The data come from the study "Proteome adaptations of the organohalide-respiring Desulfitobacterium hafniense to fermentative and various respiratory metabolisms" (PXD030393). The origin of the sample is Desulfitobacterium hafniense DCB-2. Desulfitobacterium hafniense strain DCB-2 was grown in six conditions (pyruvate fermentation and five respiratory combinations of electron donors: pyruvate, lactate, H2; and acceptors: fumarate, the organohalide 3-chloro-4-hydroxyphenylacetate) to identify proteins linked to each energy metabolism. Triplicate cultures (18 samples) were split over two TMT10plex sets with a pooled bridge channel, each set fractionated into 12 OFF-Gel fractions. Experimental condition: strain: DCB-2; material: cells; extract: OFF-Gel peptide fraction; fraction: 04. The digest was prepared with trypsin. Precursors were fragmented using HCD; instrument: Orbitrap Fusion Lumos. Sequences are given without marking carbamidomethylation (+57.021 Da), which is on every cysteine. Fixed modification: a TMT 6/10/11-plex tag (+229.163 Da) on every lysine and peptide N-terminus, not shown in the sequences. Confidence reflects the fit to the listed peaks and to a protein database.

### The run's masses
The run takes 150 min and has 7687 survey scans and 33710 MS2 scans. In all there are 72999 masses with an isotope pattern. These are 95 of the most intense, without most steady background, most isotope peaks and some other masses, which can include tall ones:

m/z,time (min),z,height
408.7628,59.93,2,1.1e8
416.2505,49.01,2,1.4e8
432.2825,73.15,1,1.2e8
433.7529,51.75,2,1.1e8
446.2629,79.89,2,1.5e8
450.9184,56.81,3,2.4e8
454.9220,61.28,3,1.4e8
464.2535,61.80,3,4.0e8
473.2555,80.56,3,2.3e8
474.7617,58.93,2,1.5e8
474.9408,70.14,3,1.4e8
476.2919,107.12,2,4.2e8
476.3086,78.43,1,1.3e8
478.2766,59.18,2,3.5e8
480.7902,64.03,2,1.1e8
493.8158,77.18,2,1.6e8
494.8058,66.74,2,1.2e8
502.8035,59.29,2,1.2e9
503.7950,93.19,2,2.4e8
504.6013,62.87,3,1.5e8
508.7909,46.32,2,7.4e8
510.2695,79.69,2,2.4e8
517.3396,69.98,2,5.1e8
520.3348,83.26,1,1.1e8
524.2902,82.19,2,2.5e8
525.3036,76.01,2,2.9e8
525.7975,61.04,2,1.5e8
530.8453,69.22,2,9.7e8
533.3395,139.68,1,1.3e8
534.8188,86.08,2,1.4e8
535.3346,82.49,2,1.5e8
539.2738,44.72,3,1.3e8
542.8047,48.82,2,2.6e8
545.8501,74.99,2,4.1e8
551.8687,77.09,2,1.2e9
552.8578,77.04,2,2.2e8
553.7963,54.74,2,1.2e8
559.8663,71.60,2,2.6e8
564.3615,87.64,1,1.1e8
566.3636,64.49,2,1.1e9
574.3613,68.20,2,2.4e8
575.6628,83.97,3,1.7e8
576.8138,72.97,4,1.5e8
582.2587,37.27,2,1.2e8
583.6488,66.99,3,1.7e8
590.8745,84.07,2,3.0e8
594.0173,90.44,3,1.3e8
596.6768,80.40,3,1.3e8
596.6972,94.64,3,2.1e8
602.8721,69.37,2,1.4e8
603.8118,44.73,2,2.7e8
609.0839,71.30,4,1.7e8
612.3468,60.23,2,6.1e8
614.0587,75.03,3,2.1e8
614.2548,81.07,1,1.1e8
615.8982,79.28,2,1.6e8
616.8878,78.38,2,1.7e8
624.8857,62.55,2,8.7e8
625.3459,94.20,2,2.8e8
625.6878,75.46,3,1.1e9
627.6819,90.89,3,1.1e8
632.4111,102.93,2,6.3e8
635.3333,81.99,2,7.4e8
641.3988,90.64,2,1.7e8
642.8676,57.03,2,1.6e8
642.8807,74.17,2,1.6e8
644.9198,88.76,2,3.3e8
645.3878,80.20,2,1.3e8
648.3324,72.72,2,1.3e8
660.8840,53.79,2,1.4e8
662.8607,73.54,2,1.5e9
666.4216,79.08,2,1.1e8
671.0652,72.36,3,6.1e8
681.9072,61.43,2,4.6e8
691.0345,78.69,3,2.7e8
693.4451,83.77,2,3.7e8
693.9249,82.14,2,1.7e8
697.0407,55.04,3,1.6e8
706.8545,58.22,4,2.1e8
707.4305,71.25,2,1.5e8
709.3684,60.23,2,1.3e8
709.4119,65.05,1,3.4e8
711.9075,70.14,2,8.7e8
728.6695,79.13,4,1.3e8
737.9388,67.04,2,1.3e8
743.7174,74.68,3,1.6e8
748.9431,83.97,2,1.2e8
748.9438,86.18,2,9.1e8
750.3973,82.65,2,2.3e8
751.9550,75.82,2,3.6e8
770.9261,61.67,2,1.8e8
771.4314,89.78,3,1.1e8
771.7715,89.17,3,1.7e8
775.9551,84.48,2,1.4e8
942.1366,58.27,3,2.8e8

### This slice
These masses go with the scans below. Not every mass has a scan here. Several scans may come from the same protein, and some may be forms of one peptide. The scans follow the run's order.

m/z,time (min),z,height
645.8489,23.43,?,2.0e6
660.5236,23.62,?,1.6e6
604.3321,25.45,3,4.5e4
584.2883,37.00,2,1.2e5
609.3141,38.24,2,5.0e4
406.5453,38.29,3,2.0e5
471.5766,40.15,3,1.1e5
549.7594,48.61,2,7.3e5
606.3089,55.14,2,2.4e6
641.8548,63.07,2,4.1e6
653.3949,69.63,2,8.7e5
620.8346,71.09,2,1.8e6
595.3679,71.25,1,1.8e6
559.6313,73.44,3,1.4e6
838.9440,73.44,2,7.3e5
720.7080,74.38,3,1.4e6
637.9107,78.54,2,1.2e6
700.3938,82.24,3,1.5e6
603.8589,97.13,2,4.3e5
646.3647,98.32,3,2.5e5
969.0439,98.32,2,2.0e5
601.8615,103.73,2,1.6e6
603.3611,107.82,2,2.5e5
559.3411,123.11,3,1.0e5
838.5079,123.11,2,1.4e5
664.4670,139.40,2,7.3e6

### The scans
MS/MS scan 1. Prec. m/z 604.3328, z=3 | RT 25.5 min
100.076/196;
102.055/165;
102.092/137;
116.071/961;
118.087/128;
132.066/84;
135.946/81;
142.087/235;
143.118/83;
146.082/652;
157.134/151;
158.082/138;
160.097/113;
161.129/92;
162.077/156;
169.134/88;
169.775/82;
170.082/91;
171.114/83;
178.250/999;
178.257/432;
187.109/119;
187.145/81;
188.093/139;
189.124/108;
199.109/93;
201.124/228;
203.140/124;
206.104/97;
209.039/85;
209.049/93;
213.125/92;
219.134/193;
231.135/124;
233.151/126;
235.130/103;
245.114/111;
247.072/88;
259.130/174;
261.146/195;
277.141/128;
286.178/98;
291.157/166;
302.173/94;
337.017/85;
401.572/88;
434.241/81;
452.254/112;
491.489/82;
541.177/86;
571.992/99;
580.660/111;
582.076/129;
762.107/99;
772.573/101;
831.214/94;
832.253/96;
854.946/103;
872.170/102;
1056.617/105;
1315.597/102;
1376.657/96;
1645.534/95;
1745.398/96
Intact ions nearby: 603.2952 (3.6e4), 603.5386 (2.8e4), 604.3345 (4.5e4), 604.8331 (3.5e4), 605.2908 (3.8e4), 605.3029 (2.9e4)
Plausible peptides: unidentified

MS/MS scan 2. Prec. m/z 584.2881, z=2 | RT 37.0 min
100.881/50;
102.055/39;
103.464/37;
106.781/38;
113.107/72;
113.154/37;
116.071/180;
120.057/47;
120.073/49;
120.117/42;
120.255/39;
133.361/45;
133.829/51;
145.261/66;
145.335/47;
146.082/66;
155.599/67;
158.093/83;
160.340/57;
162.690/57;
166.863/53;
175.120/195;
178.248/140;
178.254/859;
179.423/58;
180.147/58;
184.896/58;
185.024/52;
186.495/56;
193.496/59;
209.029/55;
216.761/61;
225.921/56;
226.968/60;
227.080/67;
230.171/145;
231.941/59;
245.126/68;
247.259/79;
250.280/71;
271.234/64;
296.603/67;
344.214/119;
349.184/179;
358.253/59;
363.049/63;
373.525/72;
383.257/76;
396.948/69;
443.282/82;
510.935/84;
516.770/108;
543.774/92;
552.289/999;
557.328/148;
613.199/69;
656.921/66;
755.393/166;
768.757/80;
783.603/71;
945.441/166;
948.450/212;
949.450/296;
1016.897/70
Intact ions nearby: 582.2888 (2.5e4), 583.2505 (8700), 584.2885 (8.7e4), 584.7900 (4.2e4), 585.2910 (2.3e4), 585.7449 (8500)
Plausible peptides: {"NVNM[Oxidation]DSSR": "very likely"}
Identified fragments: 552.289 is prec-64^2; 175.120 is y1; 349.184 is y3; 755.393 is b5-64; 557.328 is b3; 230.171 is intact tag; 344.214 is b1; 158.093 is y1-17; 443.282 is b2; 245.126 is y2-17

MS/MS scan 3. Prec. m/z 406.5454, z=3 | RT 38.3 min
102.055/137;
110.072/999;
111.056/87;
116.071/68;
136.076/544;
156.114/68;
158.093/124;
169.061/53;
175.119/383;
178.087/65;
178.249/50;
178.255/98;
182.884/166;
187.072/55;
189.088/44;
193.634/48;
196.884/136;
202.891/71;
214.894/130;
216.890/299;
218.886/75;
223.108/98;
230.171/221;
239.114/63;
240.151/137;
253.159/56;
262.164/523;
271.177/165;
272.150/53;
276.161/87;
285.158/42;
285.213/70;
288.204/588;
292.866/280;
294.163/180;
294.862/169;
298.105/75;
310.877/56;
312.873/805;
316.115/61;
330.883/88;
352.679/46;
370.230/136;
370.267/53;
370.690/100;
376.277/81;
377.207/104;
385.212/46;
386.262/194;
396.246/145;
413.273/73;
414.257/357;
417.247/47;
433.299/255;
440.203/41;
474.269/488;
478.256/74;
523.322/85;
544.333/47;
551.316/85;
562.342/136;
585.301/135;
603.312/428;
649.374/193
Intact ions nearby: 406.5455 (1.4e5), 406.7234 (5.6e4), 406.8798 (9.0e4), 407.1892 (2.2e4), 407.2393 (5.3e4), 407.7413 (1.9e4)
Plausible peptides: {"M[Oxidation]THEGEIR": "near certain"}
Identified fragments: 110.072 is H immonium; 288.204 is y2; 474.269 is y4; 603.312 is y5; 175.119 is y1; 414.257 is b2-64; 230.171 is intact tag; 271.177 is y2-17; 102.055 is E immonium; 585.301 is y5-18; 158.093 is y1-17; 377.207 is b1; 370.690 is y6^2; 551.316 is b3-64; 298.105 is int. EGE-18; 478.256 is b2; 316.115 is int. EGE; 417.247 is y3; 385.212 is prec-64^3

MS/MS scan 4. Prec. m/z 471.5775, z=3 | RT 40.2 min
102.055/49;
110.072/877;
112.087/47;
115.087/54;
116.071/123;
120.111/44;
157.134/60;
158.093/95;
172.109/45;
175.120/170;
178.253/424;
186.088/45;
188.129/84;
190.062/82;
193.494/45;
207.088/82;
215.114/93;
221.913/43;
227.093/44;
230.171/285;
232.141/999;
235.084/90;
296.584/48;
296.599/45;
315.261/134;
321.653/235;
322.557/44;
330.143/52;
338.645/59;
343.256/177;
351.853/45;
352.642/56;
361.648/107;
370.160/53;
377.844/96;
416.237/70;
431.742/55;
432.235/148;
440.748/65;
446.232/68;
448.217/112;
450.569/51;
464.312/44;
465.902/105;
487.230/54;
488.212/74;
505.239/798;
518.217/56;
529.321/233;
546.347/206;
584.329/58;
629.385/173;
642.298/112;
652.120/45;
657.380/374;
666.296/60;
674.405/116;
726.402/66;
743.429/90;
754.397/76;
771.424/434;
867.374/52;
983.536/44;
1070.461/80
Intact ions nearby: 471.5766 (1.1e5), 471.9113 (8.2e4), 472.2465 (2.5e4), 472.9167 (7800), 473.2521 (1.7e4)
Plausible peptides: {"IEGQNHGTN[Deamidated]GR": "near certain"}
Identified fragments: 232.141 is y2; 110.072 is H immonium; 505.239 is y5; 771.424 is b5; 657.380 is b4; 230.171 is intact tag; 321.653 is y6^2; 529.321 is b3; 343.256 is b1; 629.385 is a4; 175.120 is y1; 315.261 is a1; 642.298 is y6; 448.217 is y4; 465.902 is prec-17^3; 158.093 is y1-17; 215.114 is y2-17; 743.429 is a5; 1070.461 is y10; 754.397 is b5-17; 488.212 is y5-17; 446.232 is b6-17^2; 487.230 is y5-18; 370.160 is y7-17^2; 867.374 is y8-17; 330.143 is y3-17; 102.055 is E immonium; 112.087 is R-17 immonium; 186.088 is int. GQ

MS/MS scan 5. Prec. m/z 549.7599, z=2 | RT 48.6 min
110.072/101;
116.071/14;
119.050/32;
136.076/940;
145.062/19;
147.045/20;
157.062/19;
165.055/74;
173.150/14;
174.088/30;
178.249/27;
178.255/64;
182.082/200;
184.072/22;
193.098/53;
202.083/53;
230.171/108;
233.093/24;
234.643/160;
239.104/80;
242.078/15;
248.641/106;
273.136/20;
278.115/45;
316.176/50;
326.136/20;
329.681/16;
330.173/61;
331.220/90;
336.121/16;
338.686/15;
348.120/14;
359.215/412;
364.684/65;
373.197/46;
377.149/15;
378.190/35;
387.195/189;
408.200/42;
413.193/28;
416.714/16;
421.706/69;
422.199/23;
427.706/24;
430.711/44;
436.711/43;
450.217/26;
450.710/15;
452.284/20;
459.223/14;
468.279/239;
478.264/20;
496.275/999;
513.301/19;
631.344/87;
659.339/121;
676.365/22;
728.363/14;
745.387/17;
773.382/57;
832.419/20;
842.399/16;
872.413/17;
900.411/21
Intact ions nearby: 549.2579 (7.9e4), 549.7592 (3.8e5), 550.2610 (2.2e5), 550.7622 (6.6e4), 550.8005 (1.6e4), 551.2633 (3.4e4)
Plausible peptides: {"EHYNSGY": "near certain"}
Identified fragments: 496.275 is b2; 136.076 is Y immonium; 359.215 is b1; 468.279 is a2; 182.082 is y1; 387.195 is b4^2; 659.339 is b3; 230.171 is intact tag; 110.072 is H immonium; 331.220 is a1; 631.344 is a3; 239.104 is y2; 421.706 is b5-18^2; 773.382 is b4; 202.083 is int. NS; 278.115 is int. YN; 430.711 is b5^2; 378.190 is b4-18^2; 174.088 is int. NS-28; 450.217 is b6-18^2; 422.199 is b5-17^2; 184.072 is int. NS-18; 900.411 is b6-17; 326.136 is y3; 478.264 is b2-18; 145.062 is int. SG; 745.387 is a4; 842.399 is b5-18; 450.710 is b6-17^2; 459.223 is b6^2

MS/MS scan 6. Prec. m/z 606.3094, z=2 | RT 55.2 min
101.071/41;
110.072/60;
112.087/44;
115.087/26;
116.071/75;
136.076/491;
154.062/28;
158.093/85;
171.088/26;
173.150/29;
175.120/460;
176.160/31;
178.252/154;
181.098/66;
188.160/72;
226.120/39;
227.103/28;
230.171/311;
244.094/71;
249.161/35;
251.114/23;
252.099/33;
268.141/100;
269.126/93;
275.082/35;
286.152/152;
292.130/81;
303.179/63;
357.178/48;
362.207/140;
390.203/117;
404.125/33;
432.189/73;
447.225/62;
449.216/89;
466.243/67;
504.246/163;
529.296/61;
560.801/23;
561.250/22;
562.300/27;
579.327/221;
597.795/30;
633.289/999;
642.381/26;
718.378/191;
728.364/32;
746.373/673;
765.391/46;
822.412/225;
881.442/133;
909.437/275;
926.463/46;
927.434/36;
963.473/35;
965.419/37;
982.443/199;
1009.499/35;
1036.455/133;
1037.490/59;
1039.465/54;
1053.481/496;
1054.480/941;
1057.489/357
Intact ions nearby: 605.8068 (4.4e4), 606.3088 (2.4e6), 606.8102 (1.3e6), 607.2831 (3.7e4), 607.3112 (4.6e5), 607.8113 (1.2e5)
Plausible peptides: {"CGGELYQR": "near certain"}
Identified fragments: 633.289 is b4; 746.373 is b5; 136.076 is Y immonium; 175.120 is y1; 230.171 is intact tag; 909.437 is b6; 822.412 is y7; 579.327 is y4; 718.378 is a5; 504.246 is b3; 286.152 is y2-17; 362.207 is a1; 881.442 is a6; 390.203 is b1; 449.216 is y3-17; 158.093 is y1-17; 292.130 is int. YQ; 244.094 is int. GGE; 466.243 is y3; 303.179 is y2; 447.225 is b2; 1037.490 is b7; 357.178 is int. GGEL; 765.391 is y6; 112.087 is R-17 immonium; 101.071 is Q immonium; 1009.499 is a7; 728.364 is b5-18; 597.795 is prec-17^2; 562.300 is y4-17

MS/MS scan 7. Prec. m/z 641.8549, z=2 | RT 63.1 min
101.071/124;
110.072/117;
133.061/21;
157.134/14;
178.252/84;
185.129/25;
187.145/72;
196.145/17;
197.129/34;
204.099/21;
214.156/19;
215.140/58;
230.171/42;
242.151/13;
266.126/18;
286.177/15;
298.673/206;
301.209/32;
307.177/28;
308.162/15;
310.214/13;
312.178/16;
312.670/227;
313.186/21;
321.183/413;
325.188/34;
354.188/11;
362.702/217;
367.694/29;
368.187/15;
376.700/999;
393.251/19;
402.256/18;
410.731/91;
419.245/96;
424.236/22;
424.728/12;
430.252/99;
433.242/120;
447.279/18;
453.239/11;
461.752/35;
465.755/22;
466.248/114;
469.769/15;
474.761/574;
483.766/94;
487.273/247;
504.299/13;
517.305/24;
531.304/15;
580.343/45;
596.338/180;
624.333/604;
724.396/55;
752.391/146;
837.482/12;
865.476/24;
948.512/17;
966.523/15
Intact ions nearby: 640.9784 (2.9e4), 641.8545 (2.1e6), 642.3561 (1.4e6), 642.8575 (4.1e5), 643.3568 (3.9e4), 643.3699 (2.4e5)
Plausible peptides: {"AEGHQITIAGG": "near certain"}
Identified fragments: 376.700 is b5^2; 624.333 is b4; 474.761 is b7-18^2; 487.273 is b3; 596.338 is a4; 752.391 is b5; 101.071 is Q immonium; 433.242 is b6^2; 110.072 is H immonium; 430.252 is b2; 483.766 is b7^2; 187.145 is int. IT-28; 215.140 is int. IT; 724.396 is a5; 230.171 is intact tag; 197.129 is int. IT-18; 301.209 is b1; 367.694 is b5-18^2; 185.129 is int. IA; 865.476 is b6; 424.236 is b6-18^2; 204.099 is y3; 133.061 is y2; 214.156 is int. QI-28; 266.126 is int. HQ; 402.256 is a2; 948.512 is b7-18; 368.187 is b5-17^2; 966.523 is b7; 286.177 is int. TIA; 157.134 is int. IA-28; 242.151 is int. QI; 424.728 is b6-17^2; 837.482 is a6

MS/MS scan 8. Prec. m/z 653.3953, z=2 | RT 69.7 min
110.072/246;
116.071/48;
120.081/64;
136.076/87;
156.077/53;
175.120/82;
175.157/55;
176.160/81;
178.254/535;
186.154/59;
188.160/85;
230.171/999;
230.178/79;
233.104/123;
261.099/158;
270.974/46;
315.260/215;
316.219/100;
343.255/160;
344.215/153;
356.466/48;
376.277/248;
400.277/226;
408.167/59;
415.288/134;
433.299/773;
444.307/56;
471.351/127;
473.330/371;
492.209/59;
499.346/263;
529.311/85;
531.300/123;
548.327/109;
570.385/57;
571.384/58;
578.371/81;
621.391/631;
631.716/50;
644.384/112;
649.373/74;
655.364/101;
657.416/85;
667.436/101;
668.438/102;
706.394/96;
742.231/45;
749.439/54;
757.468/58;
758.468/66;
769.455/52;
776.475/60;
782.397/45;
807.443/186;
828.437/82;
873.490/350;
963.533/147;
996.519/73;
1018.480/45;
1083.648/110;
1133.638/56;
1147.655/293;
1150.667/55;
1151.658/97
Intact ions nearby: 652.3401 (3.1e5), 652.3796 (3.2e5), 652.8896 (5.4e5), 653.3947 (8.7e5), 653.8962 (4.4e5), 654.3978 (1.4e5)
Plausible peptides: {"IGVTGTN[Deamidated]GK": "near certain"}
Identified fragments: 230.171 is intact tag; 433.299 is y2; 873.490 is b7; 499.346 is b3; 376.277 is y1; 400.277 is b2; 315.260 is a1; 807.443 is y6; 343.255 is b1; 963.533 is y8; 415.288 is y2-18; 471.351 is a3; 531.300 is y3-17; 644.384 is prec-18^2; 548.327 is y3; 706.394 is y5; 657.416 is b5; 649.373 is y4; 758.468 is b6

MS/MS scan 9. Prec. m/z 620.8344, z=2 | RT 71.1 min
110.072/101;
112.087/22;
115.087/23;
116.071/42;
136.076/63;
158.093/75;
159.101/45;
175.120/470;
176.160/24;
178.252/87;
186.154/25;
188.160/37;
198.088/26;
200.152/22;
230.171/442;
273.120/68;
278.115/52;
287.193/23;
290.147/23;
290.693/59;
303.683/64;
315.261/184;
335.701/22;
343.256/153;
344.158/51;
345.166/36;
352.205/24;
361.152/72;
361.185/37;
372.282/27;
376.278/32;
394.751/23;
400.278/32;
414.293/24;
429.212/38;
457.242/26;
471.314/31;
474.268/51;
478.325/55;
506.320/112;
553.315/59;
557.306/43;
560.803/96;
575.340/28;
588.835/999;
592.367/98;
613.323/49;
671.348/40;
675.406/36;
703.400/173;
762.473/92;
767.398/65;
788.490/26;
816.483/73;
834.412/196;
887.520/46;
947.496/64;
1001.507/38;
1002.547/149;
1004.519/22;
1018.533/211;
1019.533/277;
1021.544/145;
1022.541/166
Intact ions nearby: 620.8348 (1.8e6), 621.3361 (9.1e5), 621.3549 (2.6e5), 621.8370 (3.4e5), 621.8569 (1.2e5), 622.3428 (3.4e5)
Plausible peptides: {"IYNM[Oxidation]IADR": "very likely"}
Identified fragments: 588.835 is prec-64^2; 175.120 is y1; 230.171 is intact tag; 834.412 is y7-64; 315.261 is a1; 703.400 is b4-64; 343.256 is b1; 1002.547 is b7-64; 506.320 is b2; 592.367 is a3; 158.093 is y1-17; 816.483 is b5-64; 273.120 is y2-17; 767.398 is b4; 136.076 is Y immonium; 478.325 is a2; 344.158 is y3-17; 474.268 is y4; 887.520 is b6-64; 557.306 is y5-64; 671.348 is y6-64; 361.185 is y3; 457.242 is y4-17; 290.147 is y2; 112.087 is R-17 immonium

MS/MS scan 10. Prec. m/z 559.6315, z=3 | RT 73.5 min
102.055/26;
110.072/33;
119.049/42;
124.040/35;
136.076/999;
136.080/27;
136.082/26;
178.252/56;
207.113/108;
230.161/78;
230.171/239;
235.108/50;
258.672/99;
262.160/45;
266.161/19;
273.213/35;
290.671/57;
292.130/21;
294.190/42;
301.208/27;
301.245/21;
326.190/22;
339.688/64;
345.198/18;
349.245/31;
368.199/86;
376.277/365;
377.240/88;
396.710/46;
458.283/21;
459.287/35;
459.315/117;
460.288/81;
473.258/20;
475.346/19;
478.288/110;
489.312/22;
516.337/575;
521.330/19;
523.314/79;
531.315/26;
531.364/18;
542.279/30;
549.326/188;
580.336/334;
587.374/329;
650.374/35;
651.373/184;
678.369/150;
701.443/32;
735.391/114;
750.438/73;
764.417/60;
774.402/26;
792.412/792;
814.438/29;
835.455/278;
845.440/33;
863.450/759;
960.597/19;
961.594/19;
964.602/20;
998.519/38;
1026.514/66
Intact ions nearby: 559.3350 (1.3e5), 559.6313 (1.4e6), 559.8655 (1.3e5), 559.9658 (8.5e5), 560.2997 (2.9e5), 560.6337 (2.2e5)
Plausible peptides: {"FTAEGGAYAGM[Oxidation]K": "near certain"}
Identified fragments: 136.076 is Y immonium; 792.412 is b6; 863.450 is b7; 516.337 is y3-64; 376.277 is y1; 580.336 is y3; 587.374 is y4-64; 835.455 is a7; 230.171 is intact tag; 549.326 is b3; 651.373 is y4; 678.369 is b4; 459.315 is y2-64; 735.391 is b5; 478.288 is b2; 207.113 is int. AY-28; 258.672 is y3-64^2; 377.240 is b1; 523.314 is y2; 230.161 is y2-64^2; 750.438 is y5-64; 1026.514 is b8; 764.417 is a6; 290.671 is y3^2; 235.108 is int. AY; 262.160 is y2^2; 294.190 is y4-64^2; 998.519 is a8; 650.374 is a4; 845.440 is b7-18; 349.245 is a1; 814.438 is y5; 531.315 is b3-18; 774.402 is b6-18; 102.055 is E immonium; 326.190 is y4^2; 292.130 is int. GAY; 521.330 is a3

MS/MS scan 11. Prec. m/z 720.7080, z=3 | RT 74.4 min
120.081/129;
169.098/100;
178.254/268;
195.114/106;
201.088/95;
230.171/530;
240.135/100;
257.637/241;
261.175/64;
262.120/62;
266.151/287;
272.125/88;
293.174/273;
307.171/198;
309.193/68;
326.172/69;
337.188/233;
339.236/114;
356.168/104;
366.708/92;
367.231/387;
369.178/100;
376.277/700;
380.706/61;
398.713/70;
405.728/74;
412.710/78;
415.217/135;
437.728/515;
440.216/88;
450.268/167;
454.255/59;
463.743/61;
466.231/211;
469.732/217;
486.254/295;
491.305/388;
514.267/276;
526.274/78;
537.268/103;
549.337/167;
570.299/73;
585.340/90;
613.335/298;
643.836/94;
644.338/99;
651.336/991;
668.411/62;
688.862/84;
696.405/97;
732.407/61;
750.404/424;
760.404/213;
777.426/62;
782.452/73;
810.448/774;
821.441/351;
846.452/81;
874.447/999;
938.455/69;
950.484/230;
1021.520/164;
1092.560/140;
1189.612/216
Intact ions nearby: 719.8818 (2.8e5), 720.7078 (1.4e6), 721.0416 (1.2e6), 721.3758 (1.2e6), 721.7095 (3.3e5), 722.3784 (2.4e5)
Plausible peptides: {"HM[Oxidation]VFNPPAAEAVCDK": "near certain"}
Identified fragments: 874.447 is b5; 651.336 is y3; 810.448 is b5-64; 376.277 is y1; 230.171 is intact tag; 437.728 is b5^2; 750.404 is y4; 491.305 is y2; 367.231 is b1; 821.441 is y5; 613.335 is b3; 486.254 is b6^2; 266.151 is int. PPA; 514.267 is b2; 257.637 is b2^2; 337.188 is int. PPAA; 950.484 is y6; 1189.612 is y9; 760.404 is b4; 466.231 is int. PPAAE; 307.171 is b3^2; 450.268 is b2-64; 549.337 is b3-64; 1021.520 is y7; 1092.560 is y8; 120.081 is F immonium; 339.236 is a1; 195.114 is int. PP; 537.268 is int. PPAAEA; 169.098 is int. PA; 240.135 is int. PAA; 369.178 is int. PAAE; 644.338 is y10^2 M+1; 696.405 is b4-64; 201.088 is int. AE; 643.836 is y10^2; 585.340 is a3; 272.125 is int. AAE; 440.216 is int. PAAEA; 846.452 is a5; 570.299 is b8^2; 326.172 is y3^2; 262.120 is int. FN; 380.706 is b4^2; 732.407 is a4

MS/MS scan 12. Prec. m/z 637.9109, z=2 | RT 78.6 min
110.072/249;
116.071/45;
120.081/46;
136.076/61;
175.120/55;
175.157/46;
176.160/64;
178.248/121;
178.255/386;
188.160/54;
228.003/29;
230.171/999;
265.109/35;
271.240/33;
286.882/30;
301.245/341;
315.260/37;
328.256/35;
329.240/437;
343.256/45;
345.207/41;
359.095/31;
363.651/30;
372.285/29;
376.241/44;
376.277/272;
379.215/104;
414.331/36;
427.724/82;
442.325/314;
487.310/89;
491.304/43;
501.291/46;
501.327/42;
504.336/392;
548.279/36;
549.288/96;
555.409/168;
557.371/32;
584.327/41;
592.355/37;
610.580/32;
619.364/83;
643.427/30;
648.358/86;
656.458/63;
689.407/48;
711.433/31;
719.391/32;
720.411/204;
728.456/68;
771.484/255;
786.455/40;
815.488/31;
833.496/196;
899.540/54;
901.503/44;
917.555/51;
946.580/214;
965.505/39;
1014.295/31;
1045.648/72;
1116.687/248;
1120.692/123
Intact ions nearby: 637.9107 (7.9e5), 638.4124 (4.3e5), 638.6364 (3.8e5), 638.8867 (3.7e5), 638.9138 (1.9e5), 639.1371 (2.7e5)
Plausible peptides: {"VILTDQK": "near certain"}
Identified fragments: 230.171 is intact tag; 329.240 is b1; 504.336 is y2; 301.245 is a1; 442.325 is b2; 376.277 is y1; 771.484 is b5; 946.580 is y6; 720.411 is y4; 833.496 is y5; 555.409 is b3; 487.310 is y2-17; 619.364 is y3; 656.458 is b4; 899.540 is b6; 414.331 is a2; 815.488 is y5-18

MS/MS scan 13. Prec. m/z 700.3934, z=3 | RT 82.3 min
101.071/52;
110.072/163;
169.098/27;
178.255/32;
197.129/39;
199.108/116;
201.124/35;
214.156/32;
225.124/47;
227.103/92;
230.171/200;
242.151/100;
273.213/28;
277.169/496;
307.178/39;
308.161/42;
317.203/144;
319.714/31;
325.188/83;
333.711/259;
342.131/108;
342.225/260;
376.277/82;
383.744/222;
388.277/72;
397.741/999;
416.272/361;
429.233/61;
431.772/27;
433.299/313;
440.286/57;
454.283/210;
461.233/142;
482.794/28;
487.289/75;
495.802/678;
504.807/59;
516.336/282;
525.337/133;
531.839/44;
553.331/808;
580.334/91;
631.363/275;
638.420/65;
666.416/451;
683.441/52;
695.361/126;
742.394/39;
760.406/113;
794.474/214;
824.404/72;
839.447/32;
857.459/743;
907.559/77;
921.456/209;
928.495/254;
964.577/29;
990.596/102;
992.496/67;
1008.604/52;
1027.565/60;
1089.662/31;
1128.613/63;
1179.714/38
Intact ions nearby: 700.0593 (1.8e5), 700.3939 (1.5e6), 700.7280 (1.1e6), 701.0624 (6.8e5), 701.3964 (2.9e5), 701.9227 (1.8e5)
Plausible peptides: {"SVHLQLTVAPEDM[Oxidation]GK": "near certain"}
Identified fragments: 397.741 is b5^2; 553.331 is b3; 857.459 is y6-64; 495.802 is b7-18^2; 277.169 is b3^2; 666.416 is b4; 416.272 is b2; 433.299 is y2; 516.336 is y3-64; 631.363 is y4-64; 333.711 is b4^2; 928.495 is y7-64; 794.474 is b5; 454.283 is b6^2; 921.456 is y6; 230.171 is intact tag; 110.072 is H immonium; 317.203 is b1; 461.233 is y6^2; 525.337 is a3; 695.361 is y4; 199.108 is int. PE-28; 760.406 is y5-64; 342.131 is int. PED; 990.596 is b7-18; 242.151 is int. LQ; 227.103 is int. PE; 580.334 is y3; 376.277 is y1; 907.559 is b6; 824.404 is y5; 388.277 is a2; 992.496 is y7; 638.420 is a4; 1128.613 is y9-64; 429.233 is y6-64^2; 1027.565 is y8-64; 504.807 is b7^2; 101.071 is Q immonium; 1008.604 is b7; 201.124 is int. TV; 214.156 is int. LQ-28; 1089.662 is b8-18; 169.098 is int. AP

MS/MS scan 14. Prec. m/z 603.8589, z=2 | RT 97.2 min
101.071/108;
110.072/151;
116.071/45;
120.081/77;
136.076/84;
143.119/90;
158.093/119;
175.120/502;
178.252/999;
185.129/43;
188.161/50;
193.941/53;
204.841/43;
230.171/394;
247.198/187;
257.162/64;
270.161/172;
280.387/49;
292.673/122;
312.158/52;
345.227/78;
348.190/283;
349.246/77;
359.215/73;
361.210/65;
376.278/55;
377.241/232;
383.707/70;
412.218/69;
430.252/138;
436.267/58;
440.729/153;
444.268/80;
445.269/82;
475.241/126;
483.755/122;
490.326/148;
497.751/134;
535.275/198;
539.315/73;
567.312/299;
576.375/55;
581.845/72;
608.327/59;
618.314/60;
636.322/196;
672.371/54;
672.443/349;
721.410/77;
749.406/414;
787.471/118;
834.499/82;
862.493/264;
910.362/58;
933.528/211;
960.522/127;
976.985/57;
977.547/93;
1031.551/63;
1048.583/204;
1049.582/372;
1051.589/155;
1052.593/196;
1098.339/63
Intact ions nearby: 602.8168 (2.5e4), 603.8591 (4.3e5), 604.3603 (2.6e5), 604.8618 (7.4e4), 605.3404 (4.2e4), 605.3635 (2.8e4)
Plausible peptides: {"W[Trp->Kynurenin]DTLLAVR": "very likely"}
Identified fragments: 175.120 is y1; 749.406 is b4; 230.171 is intact tag; 672.443 is y6; 862.493 is b5; 933.528 is b6; 535.275 is b2; 636.322 is b3; 158.093 is y1-17; 787.471 is y7; 834.499 is a5; 345.227 is y3; 721.410 is a4; 257.162 is y2-17; 618.314 is b3-18; 608.327 is a3

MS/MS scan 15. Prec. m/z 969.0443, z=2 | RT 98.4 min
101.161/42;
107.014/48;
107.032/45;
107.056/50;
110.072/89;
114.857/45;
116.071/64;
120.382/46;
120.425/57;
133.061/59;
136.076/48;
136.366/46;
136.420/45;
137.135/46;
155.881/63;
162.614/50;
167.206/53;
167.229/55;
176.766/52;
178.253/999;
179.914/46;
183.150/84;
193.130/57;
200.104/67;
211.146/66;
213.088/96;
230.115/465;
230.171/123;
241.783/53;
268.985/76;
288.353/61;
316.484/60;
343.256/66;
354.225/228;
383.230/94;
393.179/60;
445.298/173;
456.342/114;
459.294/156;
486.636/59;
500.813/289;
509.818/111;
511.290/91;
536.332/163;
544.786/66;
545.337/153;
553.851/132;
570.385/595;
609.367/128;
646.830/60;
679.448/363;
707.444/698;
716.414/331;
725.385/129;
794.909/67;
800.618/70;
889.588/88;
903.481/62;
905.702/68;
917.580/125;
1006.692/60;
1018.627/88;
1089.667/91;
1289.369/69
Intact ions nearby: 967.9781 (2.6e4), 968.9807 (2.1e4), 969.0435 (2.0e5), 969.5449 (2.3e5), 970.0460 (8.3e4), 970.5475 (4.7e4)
Plausible peptides: {"LINHPLTAQVDLYPN": "near certain"}
Identified fragments: 707.444 is b4; 570.385 is b3; 230.115 is y2; 679.448 is a4; 716.414 is b11^2; 500.813 is b7-18^2; 536.332 is b8-18^2; 545.337 is b8^2; 609.367 is b9^2; 917.580 is b6; 230.171 is intact tag; 456.342 is b2; 509.818 is b7^2; 213.088 is y2-17; 383.230 is int. PLTA; 1089.667 is b8; 511.290 is int. PLTAQ; 110.072 is H immonium; 889.588 is a6; 1018.627 is b7; 183.150 is int. PL-28; 200.104 is int. AQ; 211.146 is int. PL; 343.256 is b1; 393.179 is y3; 133.061 is y1; 136.076 is Y immonium

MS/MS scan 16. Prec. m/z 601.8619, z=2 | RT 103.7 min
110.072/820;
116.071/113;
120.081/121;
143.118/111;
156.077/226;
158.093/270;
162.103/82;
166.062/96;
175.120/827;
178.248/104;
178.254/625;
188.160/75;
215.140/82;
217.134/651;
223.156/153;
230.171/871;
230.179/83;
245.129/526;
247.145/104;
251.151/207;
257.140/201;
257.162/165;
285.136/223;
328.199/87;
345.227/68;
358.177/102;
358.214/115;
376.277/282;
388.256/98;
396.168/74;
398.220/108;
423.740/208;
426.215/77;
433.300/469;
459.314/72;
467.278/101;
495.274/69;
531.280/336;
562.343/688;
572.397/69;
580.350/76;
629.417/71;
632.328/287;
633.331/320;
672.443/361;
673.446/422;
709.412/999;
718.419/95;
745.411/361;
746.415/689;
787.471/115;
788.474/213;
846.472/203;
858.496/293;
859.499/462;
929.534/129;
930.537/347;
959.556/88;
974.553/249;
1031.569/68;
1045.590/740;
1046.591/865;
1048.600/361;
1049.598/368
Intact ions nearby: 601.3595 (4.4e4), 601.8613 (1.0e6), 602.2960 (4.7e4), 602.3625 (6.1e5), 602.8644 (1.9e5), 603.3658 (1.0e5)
Relative to scan 14, this peptide measures about 3.99 Da lighter. Recurring here: that scan's y1, y3, y6 and y7. Moved by the same mass: scan 14's b2 to 531.280, b3 to 632.328, b4 to 745.411, b5 to 858.496, b6 to 929.534.
Plausible peptides: {"WDTLLAVR": "near certain"}
Identified fragments: 230.171 is intact tag; 175.120 is y1; 672.443 is y6; 745.411 is b4; 531.280 is b2; 858.496 is b5; 632.328 is b3; 158.093 is y1-17; 257.162 is y2-17; 929.534 is b6; 787.471 is y7; 388.256 is a1; 328.199 is y3-17; 345.227 is y3

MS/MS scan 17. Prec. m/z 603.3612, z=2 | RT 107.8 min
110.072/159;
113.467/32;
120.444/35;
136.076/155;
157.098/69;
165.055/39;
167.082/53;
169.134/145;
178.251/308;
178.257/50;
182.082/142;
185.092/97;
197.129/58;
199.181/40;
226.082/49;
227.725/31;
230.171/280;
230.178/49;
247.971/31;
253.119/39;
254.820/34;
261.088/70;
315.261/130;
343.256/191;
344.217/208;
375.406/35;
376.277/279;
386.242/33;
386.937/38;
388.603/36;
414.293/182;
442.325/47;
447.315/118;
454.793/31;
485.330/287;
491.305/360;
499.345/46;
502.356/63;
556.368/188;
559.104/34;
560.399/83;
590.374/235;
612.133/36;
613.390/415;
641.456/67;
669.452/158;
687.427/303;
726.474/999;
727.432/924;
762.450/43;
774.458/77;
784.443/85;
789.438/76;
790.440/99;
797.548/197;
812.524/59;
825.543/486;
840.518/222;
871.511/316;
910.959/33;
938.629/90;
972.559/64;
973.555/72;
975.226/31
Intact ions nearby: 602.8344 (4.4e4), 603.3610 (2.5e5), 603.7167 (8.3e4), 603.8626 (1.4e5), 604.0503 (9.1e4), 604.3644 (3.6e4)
Plausible peptides: {"LAAQNLLAY": "near certain"}
Identified fragments: 727.432 is b5; 613.390 is b4; 485.330 is b3; 230.171 is intact tag; 840.518 is b6; 343.256 is b1; 414.293 is b2; 136.076 is Y immonium; 182.082 is y1; 315.261 is a1; 812.524 is a6; 253.119 is y2

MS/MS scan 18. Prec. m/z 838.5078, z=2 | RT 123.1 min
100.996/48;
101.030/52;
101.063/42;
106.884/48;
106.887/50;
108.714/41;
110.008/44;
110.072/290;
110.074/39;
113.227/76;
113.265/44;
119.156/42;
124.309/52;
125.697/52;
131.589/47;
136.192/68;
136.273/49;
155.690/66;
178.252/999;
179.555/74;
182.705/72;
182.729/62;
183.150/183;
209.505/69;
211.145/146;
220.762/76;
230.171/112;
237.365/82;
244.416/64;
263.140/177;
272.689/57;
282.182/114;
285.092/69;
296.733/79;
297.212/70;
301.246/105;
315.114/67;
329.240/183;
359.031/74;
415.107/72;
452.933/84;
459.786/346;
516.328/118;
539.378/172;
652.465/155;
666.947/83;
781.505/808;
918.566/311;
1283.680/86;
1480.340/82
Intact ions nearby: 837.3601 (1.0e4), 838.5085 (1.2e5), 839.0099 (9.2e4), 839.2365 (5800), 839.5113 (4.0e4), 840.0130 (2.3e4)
Plausible peptides: {"VPLIEHLPLATPF": "near certain"}
Identified fragments: 781.505 is b5; 459.786 is b6^2; 918.566 is b6; 110.072 is H immonium; 183.150 is int. PL-28; 329.240 is b1; 263.140 is y2; 539.378 is b3; 652.465 is b4; 211.145 is int. PL; 516.328 is b7^2; 282.182 is int. PLA; 230.171 is intact tag; 301.246 is a1

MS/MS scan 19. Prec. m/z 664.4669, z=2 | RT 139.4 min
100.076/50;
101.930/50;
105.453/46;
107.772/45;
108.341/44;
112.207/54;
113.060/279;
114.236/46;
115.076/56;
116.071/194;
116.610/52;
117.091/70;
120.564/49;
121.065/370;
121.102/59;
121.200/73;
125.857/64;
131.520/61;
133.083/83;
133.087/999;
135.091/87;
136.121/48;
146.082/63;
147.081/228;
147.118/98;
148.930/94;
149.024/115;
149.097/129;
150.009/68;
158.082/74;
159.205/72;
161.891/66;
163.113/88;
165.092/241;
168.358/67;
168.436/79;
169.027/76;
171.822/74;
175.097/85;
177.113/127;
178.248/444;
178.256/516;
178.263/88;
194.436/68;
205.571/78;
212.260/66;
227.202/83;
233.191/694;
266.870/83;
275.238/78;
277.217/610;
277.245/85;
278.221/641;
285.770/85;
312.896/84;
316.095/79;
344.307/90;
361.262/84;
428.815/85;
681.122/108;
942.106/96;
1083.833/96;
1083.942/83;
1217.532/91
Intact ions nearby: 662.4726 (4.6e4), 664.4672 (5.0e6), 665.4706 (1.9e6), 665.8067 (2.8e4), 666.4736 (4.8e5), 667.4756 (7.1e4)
Plausible peptides: unassigned

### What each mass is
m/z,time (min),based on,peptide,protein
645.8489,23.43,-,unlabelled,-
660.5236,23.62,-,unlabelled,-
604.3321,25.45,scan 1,unlabelled,-
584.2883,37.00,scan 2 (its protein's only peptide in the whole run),NVNM[Oxidation]DSSR,"Cytochrome c nitrate reductase, small subunit (B8FUH2) (rests on one peptide)"
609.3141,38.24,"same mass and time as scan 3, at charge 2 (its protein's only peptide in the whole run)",M[Oxidation]THEGEIR,Metal dependent phosphohydrolase (B8G2K4) (rests on one peptide)
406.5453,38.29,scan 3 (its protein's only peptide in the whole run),M[Oxidation]THEGEIR,Metal dependent phosphohydrolase (B8G2K4) (rests on one peptide)
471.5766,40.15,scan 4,IEGQNHGTN[Deamidated]GR,Radical SAM domain protein (B8FTT9)
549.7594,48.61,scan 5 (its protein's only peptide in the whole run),EHYNSGY,cas1 (rests on one peptide)
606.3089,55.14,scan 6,CGGELYQR,adk
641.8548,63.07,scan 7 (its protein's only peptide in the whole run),AEGHQITIAGG,Amino acid-binding ACT domain protein (B8FWA1) (rests on one peptide)
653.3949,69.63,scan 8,IGVTGTN[Deamidated]GK,murD
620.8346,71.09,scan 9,IYNM[Oxidation]IADR,ileS
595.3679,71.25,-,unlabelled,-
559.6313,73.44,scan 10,FTAEGGAYAGM[Oxidation]K,ileS
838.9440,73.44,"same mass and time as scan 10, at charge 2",FTAEGGAYAGM[Oxidation]K,ileS
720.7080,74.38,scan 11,HM[Oxidation]VFNPPAAEAVCDK,adk
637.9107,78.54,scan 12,VILTDQK,murD
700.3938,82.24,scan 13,SVHLQLTVAPEDM[Oxidation]GK,khpA
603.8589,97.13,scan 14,W[Trp->Kynurenin]DTLLAVR,ileS
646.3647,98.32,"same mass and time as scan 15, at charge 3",LINHPLTAQVDLYPN,ileS
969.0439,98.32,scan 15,LINHPLTAQVDLYPN,ileS
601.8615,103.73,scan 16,WDTLLAVR,ileS
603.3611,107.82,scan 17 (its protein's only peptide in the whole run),LAAQNLLAY,Glyoxylate/hydroxypyruvate reductase B (B8FXC5) (rests on one peptide)
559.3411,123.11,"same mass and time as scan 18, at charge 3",VPLIEHLPLATPF,Radical SAM domain protein (B8FTT9)
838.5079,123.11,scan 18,VPLIEHLPLATPF,Radical SAM domain protein (B8FTT9)
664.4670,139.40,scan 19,unlabelled,-

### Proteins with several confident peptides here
- Scans 4 and 18: 2 peptides of Radical SAM domain protein (Dhaf_4173, B8FTT9). These scans cover residues 7-19 and 329-339 of its 344 residues.
- Scans 6 and 11: 2 peptides of Adenylate kinase (adk, B8G1Y7). These scans cover residues 138-160 of its 217 residues.
- Scans 8 and 12: 2 peptides of UDP-N-acetylmuramoylalanine--D-glutamate ligase (murD, B8FT58). These scans cover residues 31-37 and 110-118 of its 454 residues.
- Scans 9, 10, 14, 15 and 16: 4 peptides of Isoleucine--tRNA ligase (ileS, B8FT35). These scans cover residues 354-365, 440-447, 800-807 and 822-836 of its 922 residues.